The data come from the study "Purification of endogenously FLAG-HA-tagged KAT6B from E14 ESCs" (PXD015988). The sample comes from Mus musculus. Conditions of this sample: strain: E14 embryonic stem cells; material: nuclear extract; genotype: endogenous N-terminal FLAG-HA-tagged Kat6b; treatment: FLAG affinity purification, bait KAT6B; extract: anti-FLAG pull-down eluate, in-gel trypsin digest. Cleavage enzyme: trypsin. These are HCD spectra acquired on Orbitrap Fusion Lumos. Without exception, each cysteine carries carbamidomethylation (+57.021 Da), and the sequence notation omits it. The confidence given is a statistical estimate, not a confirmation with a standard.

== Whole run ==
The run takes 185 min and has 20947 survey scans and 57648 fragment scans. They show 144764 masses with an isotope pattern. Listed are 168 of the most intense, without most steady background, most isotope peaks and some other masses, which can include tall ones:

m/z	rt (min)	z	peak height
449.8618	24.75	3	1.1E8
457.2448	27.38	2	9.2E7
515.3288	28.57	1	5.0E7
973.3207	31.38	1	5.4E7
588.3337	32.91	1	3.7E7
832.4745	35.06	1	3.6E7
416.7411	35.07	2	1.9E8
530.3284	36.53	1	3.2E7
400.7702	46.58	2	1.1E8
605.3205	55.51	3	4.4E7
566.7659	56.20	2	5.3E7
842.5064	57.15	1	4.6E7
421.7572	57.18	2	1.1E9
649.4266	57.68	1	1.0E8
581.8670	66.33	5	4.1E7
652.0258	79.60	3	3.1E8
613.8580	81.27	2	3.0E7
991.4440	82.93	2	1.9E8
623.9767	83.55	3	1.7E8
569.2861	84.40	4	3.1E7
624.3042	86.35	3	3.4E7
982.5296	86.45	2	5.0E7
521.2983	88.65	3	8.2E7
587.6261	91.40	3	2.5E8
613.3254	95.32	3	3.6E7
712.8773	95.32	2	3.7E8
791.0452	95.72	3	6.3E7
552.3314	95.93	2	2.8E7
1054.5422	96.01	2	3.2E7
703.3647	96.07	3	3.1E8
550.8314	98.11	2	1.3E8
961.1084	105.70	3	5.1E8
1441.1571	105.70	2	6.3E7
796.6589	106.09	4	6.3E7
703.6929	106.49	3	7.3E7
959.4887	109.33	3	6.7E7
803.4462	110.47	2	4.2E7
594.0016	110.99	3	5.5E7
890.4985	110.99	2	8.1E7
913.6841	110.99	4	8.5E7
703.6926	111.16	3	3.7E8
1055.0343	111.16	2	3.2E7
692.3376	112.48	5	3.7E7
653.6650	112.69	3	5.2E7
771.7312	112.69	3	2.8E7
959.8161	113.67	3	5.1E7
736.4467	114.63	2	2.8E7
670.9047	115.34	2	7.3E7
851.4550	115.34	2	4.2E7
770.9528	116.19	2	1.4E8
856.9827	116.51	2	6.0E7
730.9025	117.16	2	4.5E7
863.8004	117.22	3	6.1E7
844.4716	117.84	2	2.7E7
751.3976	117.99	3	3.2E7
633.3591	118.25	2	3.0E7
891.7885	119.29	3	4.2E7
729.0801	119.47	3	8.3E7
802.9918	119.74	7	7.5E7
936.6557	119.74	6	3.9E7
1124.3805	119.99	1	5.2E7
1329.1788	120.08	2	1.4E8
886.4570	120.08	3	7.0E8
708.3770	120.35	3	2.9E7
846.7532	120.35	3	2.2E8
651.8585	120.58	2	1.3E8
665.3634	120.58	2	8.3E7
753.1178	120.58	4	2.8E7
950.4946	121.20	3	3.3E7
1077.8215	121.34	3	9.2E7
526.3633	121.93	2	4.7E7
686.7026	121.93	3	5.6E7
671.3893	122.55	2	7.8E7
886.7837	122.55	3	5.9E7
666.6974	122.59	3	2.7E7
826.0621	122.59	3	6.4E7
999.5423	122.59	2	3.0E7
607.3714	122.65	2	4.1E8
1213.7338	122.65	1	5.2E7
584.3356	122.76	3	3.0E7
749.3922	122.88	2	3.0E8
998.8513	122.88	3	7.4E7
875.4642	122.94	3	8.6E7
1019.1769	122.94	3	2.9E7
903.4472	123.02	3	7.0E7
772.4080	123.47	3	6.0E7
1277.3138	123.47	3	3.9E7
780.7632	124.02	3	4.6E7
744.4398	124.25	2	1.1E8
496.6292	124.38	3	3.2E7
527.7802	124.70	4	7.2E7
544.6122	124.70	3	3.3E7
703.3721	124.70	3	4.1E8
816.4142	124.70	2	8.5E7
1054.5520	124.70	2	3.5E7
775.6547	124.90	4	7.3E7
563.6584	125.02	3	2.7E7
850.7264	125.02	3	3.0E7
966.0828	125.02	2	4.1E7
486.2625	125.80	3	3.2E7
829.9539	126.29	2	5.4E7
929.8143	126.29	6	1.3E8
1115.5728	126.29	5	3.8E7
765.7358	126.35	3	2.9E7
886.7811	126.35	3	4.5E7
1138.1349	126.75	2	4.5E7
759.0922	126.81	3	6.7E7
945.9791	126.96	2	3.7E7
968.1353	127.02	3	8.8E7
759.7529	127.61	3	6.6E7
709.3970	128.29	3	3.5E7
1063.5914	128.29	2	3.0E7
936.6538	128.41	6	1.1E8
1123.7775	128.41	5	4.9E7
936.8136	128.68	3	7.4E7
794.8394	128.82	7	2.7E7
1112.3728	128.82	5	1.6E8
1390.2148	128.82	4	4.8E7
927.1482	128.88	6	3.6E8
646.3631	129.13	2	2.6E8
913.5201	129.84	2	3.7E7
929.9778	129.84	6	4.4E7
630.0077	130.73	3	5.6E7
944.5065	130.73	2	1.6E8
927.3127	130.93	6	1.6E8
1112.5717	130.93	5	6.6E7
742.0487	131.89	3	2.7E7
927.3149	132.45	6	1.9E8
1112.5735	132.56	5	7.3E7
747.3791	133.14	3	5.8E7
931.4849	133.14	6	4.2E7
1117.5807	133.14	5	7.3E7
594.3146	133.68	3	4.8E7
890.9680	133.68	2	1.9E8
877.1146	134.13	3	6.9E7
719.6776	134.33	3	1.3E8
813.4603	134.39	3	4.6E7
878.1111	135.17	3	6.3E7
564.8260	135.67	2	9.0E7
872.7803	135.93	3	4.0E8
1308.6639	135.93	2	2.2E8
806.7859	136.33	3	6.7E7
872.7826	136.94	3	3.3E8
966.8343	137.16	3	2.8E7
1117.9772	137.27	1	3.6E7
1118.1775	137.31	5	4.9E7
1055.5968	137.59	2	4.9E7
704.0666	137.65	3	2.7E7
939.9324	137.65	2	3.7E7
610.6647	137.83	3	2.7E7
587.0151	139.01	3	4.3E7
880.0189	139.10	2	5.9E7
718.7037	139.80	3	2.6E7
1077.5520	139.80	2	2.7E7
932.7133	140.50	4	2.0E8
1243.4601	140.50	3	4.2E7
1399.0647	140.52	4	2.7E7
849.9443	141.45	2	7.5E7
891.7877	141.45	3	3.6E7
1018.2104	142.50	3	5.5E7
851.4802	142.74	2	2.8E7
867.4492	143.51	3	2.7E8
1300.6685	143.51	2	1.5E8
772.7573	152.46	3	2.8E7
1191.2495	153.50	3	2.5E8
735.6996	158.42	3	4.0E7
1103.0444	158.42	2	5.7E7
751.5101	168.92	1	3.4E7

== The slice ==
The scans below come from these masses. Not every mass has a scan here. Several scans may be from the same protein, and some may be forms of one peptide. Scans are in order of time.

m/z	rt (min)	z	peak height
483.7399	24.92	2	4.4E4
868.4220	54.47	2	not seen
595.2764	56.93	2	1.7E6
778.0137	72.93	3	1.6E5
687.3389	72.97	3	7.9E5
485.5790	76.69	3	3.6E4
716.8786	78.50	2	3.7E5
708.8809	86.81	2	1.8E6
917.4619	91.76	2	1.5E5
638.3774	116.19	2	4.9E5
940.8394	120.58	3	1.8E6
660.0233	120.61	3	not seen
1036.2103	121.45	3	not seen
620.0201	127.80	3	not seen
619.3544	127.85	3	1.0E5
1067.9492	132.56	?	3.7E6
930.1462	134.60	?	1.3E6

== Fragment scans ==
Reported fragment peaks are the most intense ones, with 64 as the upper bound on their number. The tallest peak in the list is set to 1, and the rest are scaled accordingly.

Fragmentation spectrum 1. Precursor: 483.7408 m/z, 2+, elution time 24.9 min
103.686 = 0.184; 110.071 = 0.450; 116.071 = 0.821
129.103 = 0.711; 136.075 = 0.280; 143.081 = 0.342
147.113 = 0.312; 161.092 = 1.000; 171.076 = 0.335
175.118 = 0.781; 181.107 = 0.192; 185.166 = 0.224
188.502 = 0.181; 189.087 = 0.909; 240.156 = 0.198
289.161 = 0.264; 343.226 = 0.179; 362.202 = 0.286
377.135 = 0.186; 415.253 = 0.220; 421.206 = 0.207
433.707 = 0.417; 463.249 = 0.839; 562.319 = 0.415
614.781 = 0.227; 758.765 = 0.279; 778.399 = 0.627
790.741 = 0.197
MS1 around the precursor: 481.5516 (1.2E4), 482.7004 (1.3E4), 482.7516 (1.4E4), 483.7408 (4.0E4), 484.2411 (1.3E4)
Interpreted peaks:
mz,ion
129.103,y1-H2O
147.113,y1
161.092,a2
171.076,b2-H2O
189.087,b2
362.202,y3
463.249,y4
562.319,y5
778.399,y7
Candidates, best first:
1. STSEVTSQK | high
From: Methylcytosine dioxygenase TET1 (Tet1, Q3URK3)

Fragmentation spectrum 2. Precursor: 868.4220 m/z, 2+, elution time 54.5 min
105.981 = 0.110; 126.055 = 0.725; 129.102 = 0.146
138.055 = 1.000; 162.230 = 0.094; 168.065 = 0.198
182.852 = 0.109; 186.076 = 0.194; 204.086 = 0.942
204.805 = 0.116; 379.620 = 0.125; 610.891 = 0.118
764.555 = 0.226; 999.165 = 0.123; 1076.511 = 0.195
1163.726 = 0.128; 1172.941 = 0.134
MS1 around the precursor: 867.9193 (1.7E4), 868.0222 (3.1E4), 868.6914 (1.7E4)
Interpreted peaks:
mz,ion
1076.511,y9
Candidates, best first:
1. KMGLTEDEDVQAMLR | low
From: 1-phosphatidylinositol 4,5-bisphosphate phosphodiesterase delta-3 (Plcd3, Q8K2J0), if the peptide is right

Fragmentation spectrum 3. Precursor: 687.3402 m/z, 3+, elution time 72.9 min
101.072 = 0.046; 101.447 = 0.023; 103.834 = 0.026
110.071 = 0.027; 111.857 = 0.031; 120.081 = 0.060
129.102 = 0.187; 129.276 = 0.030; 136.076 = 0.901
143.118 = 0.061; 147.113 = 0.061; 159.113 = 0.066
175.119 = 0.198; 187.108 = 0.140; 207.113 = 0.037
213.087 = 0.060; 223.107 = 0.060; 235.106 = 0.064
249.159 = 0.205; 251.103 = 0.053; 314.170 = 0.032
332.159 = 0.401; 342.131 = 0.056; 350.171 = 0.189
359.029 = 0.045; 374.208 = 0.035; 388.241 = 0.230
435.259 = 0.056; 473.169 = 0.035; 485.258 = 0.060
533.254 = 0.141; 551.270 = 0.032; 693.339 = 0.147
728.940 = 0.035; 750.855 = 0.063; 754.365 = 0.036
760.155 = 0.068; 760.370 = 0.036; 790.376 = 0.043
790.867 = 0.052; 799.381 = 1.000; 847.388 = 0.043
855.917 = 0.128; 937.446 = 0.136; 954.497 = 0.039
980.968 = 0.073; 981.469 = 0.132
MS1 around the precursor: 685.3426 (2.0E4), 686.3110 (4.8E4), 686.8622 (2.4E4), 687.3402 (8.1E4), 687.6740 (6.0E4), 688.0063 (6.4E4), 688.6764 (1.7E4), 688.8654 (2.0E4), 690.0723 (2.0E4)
Interpreted peaks:
mz,ion
101.072,Q immonium
136.076,Y immonium
159.113,a2
175.119,y1
187.108,b2
213.087,int(PD)
223.107,int(SY-CO)
251.103,int(SY)
332.159,b3-H2O
342.131,int(PDE)
350.171,b3
374.208,int(YIP)
388.241,y3
485.258,y4-H2O
693.339,y12++
750.855,y13++
790.376,y14-H2O++
790.867,y14-NH3++
799.381,y14++
855.917,y15++
937.446,y16++
980.968,y17++
981.469,y17++ M+1
Candidates, best first:
1. VSYIPDEQITQGPEN[+0.9840]GRR | medium
2. VSYIPDEQITQ[+0.9840]GPENGRR | very low
3. VSYIPDEQ[+0.9840]ITQGPENGRR | very low
Localization is not certain.
From: Insulin-like growth factor 2 mRNA-binding protein 1 (Igf2bp1, O88477)

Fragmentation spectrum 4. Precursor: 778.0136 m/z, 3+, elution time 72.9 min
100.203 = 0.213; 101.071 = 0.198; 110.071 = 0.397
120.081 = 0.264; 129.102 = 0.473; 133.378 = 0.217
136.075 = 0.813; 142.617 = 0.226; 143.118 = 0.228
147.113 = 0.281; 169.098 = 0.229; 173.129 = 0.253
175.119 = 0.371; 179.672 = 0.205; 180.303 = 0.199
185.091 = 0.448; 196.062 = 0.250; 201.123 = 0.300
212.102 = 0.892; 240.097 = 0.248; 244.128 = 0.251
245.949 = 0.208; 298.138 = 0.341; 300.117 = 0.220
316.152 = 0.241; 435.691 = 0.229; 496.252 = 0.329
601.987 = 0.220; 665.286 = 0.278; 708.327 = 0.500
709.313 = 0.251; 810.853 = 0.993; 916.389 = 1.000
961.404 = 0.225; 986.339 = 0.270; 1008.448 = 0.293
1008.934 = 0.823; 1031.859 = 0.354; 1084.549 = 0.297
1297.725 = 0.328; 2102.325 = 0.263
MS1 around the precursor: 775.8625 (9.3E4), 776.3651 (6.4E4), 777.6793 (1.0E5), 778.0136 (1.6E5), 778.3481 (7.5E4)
Interpreted peaks:
mz,ion
110.071,H immonium
120.081,F immonium
173.129,a2
175.119,y1
201.123,b2
298.138,b3-H2O
300.117,int(SDP)
316.152,b3
496.252,y4
708.327,y6
810.853,y15++
916.389,y17++
1008.448,y19++
Candidates, best first:
1. LSDPSPNPTGSDHNGFPDSSFR isolated at M+1 | fairly high
From: Methylcytosine dioxygenase TET1 (Tet1, Q3URK3)

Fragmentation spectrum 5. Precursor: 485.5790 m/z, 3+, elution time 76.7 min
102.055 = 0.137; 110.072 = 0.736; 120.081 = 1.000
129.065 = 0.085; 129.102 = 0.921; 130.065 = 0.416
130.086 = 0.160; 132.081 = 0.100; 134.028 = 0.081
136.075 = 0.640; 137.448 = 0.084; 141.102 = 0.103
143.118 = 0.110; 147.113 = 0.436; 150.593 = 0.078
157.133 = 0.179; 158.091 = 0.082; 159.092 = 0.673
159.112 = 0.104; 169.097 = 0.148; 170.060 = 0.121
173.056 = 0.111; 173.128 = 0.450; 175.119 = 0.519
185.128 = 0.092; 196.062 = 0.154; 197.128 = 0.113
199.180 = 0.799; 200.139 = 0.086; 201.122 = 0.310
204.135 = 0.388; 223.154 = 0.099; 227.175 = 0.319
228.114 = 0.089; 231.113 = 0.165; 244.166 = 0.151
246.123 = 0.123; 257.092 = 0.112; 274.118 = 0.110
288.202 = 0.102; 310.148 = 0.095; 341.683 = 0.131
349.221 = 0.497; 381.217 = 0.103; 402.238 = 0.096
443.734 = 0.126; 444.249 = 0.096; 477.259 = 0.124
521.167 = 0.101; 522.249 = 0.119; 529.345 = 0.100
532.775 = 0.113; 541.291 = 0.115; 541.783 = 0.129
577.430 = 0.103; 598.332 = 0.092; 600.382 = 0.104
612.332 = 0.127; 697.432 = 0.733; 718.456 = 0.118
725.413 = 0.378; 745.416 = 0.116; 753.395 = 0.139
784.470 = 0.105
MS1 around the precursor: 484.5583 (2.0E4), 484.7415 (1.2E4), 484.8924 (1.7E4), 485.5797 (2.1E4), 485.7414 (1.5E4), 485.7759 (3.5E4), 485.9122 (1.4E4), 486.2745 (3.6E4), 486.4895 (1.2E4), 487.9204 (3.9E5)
Interpreted peaks:
mz,ion
102.055,E immonium
110.072,H immonium
158.091,y1-NH3
173.056,b2
175.119,y1
341.683,y5++
477.259,y8++
532.775,y9-H2O++
541.783,y9++
598.332,y10++
753.395,y6
Candidates, best first:
1. DGSLETVAHELQR | fairly high
From: DBF4-type zinc finger-containing protein 2 homolog (Zdbf2, Q5SS00)

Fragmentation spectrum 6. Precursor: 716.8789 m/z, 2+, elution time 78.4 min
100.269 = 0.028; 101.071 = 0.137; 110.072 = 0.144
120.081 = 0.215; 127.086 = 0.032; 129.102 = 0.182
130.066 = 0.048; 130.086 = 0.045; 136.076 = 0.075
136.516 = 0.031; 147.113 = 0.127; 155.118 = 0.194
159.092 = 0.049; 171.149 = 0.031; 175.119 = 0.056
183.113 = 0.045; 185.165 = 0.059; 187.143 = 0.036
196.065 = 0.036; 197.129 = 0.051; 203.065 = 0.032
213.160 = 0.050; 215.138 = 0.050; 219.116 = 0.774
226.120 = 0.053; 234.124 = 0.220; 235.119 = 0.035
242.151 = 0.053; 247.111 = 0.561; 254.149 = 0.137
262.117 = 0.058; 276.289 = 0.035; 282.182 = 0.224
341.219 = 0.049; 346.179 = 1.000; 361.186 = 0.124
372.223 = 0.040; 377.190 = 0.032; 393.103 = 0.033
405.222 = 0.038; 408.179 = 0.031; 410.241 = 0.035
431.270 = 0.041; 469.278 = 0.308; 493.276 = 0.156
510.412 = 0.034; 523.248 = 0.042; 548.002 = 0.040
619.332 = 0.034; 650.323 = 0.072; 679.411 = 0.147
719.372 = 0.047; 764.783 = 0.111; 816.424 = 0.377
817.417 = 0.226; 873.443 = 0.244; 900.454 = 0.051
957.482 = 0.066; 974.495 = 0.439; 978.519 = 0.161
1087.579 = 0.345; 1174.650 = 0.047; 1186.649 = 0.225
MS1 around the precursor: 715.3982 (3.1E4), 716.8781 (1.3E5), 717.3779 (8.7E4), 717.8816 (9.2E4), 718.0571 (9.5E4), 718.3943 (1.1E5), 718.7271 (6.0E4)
Interpreted peaks:
mz,ion
101.071,Q immonium
120.081,F immonium
129.102,y1-H2O
130.086,y1-NH3
147.113,y1
183.113,b2-CH4SO
185.165,int(VI-CO)
187.143,int(IT-CO)
197.129,int(IT-H2O)
213.160,int(VI)
215.138,int(IT)
219.116,a2
247.111,b2
282.182,b3-CH4SO
346.179,b3
493.276,y4
523.248,int(PPEAQ)
719.372,y6
816.424,y7
873.443,y8
974.495,y9
1087.579,y10
1186.649,y11
Candidates, best first:
1. M[+15.9949]VVITGPPEAQFK | high
From: Insulin-like growth factor 2 mRNA-binding protein 1 (Igf2bp1, O88477)

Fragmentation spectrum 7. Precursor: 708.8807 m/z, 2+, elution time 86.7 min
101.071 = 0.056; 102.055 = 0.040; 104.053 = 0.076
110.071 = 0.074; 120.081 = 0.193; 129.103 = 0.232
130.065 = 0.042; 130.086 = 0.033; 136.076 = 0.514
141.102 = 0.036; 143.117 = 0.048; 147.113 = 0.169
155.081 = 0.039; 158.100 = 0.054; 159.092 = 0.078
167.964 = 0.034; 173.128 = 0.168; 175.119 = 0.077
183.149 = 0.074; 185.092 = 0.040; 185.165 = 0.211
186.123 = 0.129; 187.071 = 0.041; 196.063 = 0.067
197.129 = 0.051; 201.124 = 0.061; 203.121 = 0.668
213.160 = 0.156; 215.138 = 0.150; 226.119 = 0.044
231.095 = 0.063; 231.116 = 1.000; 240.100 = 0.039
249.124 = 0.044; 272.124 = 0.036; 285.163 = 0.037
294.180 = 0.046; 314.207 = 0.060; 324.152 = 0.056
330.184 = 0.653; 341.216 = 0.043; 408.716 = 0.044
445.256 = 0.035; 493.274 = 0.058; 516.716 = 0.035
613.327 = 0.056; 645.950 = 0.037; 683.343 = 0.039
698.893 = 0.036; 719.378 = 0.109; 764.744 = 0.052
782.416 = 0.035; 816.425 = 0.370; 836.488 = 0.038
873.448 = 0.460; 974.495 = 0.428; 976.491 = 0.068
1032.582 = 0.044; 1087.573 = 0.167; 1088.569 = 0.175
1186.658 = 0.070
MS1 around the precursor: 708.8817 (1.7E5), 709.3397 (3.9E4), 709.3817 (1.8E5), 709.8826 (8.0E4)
Against scan 6, the neutral mass is about 16.00 Da lighter. Shared peaks include that scan's y1, y4, y6, y7, y8, y9, y10 and y11. Shifted by that mass: that scan's b2 to 231.116, b3 to 330.184.
Interpreted peaks:
mz,ion
101.071,Q immonium
102.055,E immonium
104.053,M immonium
120.081,F immonium
129.103,y1-H2O
130.086,y1-NH3
147.113,y1
155.081,int(GP)
185.165,int(VI-CO)
197.129,int(IT-H2O)
203.121,a2
213.160,int(VI)
215.138,int(IT)
231.116,b2
294.180,y2
314.207,int(VIT)
330.184,b3
408.716,y7++
493.274,y4
719.378,y6
816.425,y7
873.448,y8
974.495,y9
1087.573,y10
1088.569,y10 M+1
1186.658,y11
Candidates, best first:
1. MVVITGPPEAQFK | high
From: Insulin-like growth factor 2 mRNA-binding protein 1 (Igf2bp1, O88477)

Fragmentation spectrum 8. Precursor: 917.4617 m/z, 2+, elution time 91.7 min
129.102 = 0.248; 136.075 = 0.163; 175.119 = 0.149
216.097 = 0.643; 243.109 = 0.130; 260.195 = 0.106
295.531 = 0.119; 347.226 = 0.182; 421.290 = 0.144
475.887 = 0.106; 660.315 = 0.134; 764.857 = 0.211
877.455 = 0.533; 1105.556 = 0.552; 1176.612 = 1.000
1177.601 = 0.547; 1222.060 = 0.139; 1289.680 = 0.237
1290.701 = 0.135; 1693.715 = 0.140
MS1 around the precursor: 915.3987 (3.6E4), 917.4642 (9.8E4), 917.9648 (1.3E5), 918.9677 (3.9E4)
Interpreted peaks:
mz,ion
129.102,y1-H2O
216.097,b2
243.109,int(NQ)
260.195,y2
347.226,y3
877.455,y8
1105.556,y10
1176.612,y11
1289.680,y12
Candidates, best first:
1. NTSNQLADLSSQVESIK | fairly high
From: Methylcytosine dioxygenase TET1 (Tet1, Q3URK3)

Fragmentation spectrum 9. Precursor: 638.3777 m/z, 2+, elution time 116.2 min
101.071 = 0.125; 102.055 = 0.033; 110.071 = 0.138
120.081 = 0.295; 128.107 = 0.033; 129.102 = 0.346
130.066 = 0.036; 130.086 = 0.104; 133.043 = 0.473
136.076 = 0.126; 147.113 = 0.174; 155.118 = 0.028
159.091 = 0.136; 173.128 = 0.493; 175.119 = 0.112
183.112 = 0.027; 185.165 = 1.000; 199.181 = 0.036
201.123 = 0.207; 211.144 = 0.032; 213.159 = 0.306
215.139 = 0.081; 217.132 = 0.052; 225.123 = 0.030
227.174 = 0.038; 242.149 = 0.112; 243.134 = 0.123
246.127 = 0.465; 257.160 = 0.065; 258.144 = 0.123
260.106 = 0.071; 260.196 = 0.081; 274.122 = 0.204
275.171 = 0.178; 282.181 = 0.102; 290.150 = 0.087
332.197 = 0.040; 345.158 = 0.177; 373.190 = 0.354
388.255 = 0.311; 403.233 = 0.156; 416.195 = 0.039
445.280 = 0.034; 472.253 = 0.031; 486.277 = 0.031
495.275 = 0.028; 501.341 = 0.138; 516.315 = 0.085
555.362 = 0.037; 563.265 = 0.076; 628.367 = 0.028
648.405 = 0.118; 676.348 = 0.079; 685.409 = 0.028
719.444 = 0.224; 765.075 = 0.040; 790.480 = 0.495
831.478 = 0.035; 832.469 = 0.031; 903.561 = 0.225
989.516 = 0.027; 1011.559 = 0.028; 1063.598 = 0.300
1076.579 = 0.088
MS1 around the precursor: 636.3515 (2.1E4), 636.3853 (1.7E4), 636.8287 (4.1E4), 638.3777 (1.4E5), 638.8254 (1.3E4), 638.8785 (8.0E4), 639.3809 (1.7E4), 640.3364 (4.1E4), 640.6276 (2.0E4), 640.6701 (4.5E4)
Interpreted peaks:
mz,ion
101.071,Q immonium
120.081,F immonium
129.102,y1-H2O
130.086,y1-NH3
133.043,C(cam) immonium
147.113,y1
185.165,a2
199.181,int(IL-CO)
213.159,b2
227.174,int(IL)
242.149,int(LQ)
246.127,int(CL-CO)
257.160,y2-H2O
258.144,y2-NH3
260.106,int(VC)
274.122,int(CL)
275.171,y2
290.150,int(AAF)
332.197,int(AFI)
345.158,int(CLA)
373.190,b3
388.255,y3
403.233,int(LAAF)
416.195,int(CLAA)
445.280,int(AFIL)
486.277,b4
501.341,y4
648.405,y5
719.444,y6
790.480,y7
903.561,y8
1063.598,y9
Candidates, best first:
1. LVCLAAFILQK | high
From: ATP-dependent DNA helicase DDX31 (Ddx31, Q6NZQ2)

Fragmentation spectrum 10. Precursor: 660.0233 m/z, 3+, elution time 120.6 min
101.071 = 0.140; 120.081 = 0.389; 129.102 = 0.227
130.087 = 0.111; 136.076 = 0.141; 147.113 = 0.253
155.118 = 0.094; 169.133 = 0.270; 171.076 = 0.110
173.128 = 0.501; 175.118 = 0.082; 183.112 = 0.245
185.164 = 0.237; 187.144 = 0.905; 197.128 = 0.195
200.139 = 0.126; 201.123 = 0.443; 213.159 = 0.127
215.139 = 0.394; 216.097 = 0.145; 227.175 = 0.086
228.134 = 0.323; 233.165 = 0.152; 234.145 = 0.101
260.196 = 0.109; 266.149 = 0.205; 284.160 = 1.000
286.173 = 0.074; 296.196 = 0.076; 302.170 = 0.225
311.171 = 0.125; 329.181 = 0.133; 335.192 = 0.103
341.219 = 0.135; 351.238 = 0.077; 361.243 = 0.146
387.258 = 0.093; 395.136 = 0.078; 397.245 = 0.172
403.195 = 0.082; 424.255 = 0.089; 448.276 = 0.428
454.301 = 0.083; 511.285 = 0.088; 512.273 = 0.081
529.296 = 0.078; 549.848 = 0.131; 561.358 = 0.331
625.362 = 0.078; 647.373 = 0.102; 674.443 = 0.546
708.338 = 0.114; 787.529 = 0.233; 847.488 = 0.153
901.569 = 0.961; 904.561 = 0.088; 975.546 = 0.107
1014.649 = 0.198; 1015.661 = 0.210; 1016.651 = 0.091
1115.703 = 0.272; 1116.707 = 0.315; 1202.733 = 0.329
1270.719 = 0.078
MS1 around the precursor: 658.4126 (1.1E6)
Interpreted peaks:
mz,ion
101.071,Q immonium
129.102,y1-H2O
130.087,y1-NH3
136.076,Y immonium
147.113,y1
187.144,a2
197.128,b2-H2O
215.139,b2
234.145,y2
284.160,int(LTS-H2O)
286.173,b3
296.196,int(VPV)
302.170,int(LTS)
311.171,int(QSL-H2O)
329.181,int(QSL)
335.192,y3
395.136,int(AYC)
424.255,int(PVVQ)
448.276,y4
511.285,int(PVVQS)
529.296,y10-NH3++
647.373,y6
708.338,b6
847.488,y8
975.546,y9
Candidates, best first:
1. TLAYCVPVVQSLQALTSK | high
From: ATP-dependent DNA helicase DDX31 (Ddx31, Q6NZQ2)

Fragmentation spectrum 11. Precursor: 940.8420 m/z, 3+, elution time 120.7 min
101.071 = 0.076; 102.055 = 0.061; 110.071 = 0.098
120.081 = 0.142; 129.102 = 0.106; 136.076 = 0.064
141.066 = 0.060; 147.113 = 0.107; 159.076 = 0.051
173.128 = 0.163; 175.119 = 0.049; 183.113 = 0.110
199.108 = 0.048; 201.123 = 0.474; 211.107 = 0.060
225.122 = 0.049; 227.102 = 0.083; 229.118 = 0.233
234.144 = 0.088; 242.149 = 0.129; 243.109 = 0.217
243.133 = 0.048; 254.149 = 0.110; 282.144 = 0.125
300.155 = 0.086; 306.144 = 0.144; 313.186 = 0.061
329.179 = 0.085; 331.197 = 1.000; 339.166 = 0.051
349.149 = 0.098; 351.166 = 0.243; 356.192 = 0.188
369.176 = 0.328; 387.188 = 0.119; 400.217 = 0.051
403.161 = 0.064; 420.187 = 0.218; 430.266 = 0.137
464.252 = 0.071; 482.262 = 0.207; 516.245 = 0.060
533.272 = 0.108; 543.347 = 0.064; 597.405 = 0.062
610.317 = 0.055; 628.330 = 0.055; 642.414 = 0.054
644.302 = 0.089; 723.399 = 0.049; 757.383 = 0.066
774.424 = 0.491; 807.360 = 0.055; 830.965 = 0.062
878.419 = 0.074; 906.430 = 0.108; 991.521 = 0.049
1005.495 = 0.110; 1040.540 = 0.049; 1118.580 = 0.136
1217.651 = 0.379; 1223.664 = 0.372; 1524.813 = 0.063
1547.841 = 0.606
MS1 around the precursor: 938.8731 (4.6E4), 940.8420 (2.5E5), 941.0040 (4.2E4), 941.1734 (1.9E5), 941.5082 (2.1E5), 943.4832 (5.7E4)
Interpreted peaks:
mz,ion
101.071,Q immonium
102.055,a1
110.071,H immonium
120.081,F immonium
129.102,y1-H2O
141.066,int(AS-H2O)
147.113,y1
159.076,int(AS)
199.108,int(PE-CO)
201.123,a2
211.107,b2-H2O
227.102,int(PE)
229.118,b2
234.144,y2
242.149,int(IQ)
282.144,b3-H2O
300.155,b3
306.144,int(SFA)
313.186,y3-H2O
329.179,int(SIQ)
331.197,y3
349.149,int(NSF)
356.192,int(QLN)
369.176,b4-H2O
387.188,b4
400.217,int(ASIQ)
420.187,int(NSFA)
430.266,y4
482.262,b5-H2O
543.347,y5
610.317,b6-H2O
628.330,b6
642.414,y6
723.399,b7-H2O
774.424,y14++
830.965,y15++
1547.841,y14
Candidates, best first:
1. EVASIQLNSFAIPESLDQHVVLVPSK | high
From: ATP-dependent DNA helicase DDX31 (Ddx31, Q6NZQ2)

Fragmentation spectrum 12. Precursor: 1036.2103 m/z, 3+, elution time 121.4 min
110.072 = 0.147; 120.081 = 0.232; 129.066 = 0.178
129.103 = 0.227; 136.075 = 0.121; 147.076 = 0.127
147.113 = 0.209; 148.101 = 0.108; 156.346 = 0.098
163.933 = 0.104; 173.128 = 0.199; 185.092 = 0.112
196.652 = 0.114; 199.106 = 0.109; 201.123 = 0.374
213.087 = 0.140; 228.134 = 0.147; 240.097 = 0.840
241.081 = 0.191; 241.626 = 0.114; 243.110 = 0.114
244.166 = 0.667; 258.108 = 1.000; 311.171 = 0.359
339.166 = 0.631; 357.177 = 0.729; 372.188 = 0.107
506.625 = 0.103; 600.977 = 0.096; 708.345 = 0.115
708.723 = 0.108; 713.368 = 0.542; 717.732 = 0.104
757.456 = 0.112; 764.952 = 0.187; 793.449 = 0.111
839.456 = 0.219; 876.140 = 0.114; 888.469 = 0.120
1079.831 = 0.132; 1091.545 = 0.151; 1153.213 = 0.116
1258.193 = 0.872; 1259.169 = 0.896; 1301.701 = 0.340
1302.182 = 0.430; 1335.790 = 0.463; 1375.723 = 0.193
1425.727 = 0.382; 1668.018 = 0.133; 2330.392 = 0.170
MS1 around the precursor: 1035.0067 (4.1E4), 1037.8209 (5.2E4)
Interpreted peaks:
mz,ion
110.072,H immonium
120.081,F immonium
129.103,y1-H2O
147.113,y1
173.128,int(IS-CO)
185.092,int(SP)
201.123,int(IS)
228.134,int(QV)
240.097,b2-H2O
241.081,b2-NH3
258.108,b2
339.166,b3-H2O
357.177,b3
1258.193,y22++
1301.701,y23++
1335.790,y12
Candidates, best first:
1. EQVFSPEAFQELDLHPHLISTINTVLK isolated at M+1 | low
From: ATP-dependent DNA helicase DDX31 (Ddx31, Q6NZQ2), if the peptide is right

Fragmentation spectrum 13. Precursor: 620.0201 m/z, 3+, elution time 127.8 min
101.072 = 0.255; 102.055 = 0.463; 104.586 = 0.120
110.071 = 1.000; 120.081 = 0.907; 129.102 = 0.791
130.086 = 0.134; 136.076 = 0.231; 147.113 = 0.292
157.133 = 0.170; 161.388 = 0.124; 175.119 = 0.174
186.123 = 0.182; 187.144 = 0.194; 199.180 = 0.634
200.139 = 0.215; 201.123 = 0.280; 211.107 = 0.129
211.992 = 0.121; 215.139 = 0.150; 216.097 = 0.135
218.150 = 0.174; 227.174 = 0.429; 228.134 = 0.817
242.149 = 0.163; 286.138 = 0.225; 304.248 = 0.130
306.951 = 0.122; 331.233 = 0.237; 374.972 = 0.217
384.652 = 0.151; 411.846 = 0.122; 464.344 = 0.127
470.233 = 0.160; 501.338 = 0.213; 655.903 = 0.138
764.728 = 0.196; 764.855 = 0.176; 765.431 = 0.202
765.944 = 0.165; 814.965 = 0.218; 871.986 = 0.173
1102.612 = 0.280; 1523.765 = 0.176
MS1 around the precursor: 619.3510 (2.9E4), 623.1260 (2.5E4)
Interpreted peaks:
mz,ion
102.055,E immonium
129.102,y1-H2O
130.086,y1-NH3
147.113,y1
200.139,a2
201.123,y2-NH3
211.107,b2-NH3
218.150,y2
228.134,b2
286.138,int(VGE)
331.233,y3
501.338,y5
765.431,y14++
814.965,y15++
871.986,y16++
1102.612,y10
Candidates, best first:
1. INVGEIKMEDILAVLAK isolated at M+2 | fairly high
From: ATP-dependent DNA helicase DDX31 (Ddx31, Q6NZQ2)

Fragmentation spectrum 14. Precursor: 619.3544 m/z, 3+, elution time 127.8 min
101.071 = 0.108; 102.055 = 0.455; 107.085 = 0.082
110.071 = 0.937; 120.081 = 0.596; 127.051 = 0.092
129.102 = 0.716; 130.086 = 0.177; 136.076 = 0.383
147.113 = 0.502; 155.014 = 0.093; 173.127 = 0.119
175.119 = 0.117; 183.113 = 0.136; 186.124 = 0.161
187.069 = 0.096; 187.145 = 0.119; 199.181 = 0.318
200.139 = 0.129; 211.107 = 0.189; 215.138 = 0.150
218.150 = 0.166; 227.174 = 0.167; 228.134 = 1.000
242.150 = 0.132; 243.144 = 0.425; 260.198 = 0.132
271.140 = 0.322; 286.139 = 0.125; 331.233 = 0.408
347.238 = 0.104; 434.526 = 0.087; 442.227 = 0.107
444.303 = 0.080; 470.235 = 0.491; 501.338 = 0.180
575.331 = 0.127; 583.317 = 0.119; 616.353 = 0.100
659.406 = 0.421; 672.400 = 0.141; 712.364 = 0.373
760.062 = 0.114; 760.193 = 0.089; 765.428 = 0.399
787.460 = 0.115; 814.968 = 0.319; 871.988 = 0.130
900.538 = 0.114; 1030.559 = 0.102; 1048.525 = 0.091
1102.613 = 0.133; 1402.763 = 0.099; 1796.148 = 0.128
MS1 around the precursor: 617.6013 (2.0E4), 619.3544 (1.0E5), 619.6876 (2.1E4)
Interpreted peaks:
mz,ion
102.055,E immonium
129.102,y1-H2O
130.086,y1-NH3
147.113,y1
200.139,a2
211.107,b2-NH3
218.150,y2
228.134,b2
271.140,int(NVG)
286.139,int(VGE)
331.233,y3
501.338,y5
672.400,y12++
765.428,y14++
814.968,y15++
871.988,y16++
1102.613,y10
Candidates, best first:
1. INVGEIKMEDILAVLAK | high
From: ATP-dependent DNA helicase DDX31 (Ddx31, Q6NZQ2)

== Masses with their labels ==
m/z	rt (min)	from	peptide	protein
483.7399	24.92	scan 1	STSEVTSQK	Tet1
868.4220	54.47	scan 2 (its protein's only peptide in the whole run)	KMGLTEDEDVQAMLR (uncertain)	Plcd3, if the peptide is right (rests on one peptide)
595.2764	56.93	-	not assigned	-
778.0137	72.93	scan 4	LSDPSPNPTGSDHNGFPDSSFR isolated at M+1	Tet1
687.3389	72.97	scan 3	VSYIPDEQITQGPEN[+0.9840]GRR (site uncertain)	Igf2bp1
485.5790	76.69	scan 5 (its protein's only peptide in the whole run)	DGSLETVAHELQR	Zdbf2 (rests on one peptide)
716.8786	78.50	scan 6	M[+15.9949]VVITGPPEAQFK	Igf2bp1
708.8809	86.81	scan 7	MVVITGPPEAQFK	Igf2bp1
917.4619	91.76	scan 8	NTSNQLADLSSQVESIK	Tet1
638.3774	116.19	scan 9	LVCLAAFILQK	Ddx31
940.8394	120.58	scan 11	EVASIQLNSFAIPESLDQHVVLVPSK	Ddx31
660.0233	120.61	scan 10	TLAYCVPVVQSLQALTSK	Ddx31
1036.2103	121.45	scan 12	EQVFSPEAFQELDLHPHLISTINTVLK isolated at M+1 (uncertain)	Ddx31, if the peptide is right
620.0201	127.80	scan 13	INVGEIKMEDILAVLAK isolated at M+2	Ddx31
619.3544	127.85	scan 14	INVGEIKMEDILAVLAK	Ddx31
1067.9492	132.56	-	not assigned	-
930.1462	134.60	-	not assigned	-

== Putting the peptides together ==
- Scans 1, 4 and 8: 3 peptides of Methylcytosine dioxygenase TET1 (Tet1, Q3URK3). These scans cover residues 243-290 of its 2039 residues.
- Scans 3, 6 and 7: 2 peptides of Insulin-like growth factor 2 mRNA-binding protein 1 (Igf2bp1, O88477). These scans cover residues 151-168 and 453-465 of its 577 residues.
- Scans 9, 10, 11, 13 and 14: 4 peptides of ATP-dependent DNA helicase DDX31 (Ddx31, Q6NZQ2). These scans cover residues 155-172, 330-355, 358-368 and 512-528 of its 687 residues. Scan 12 may belong here too.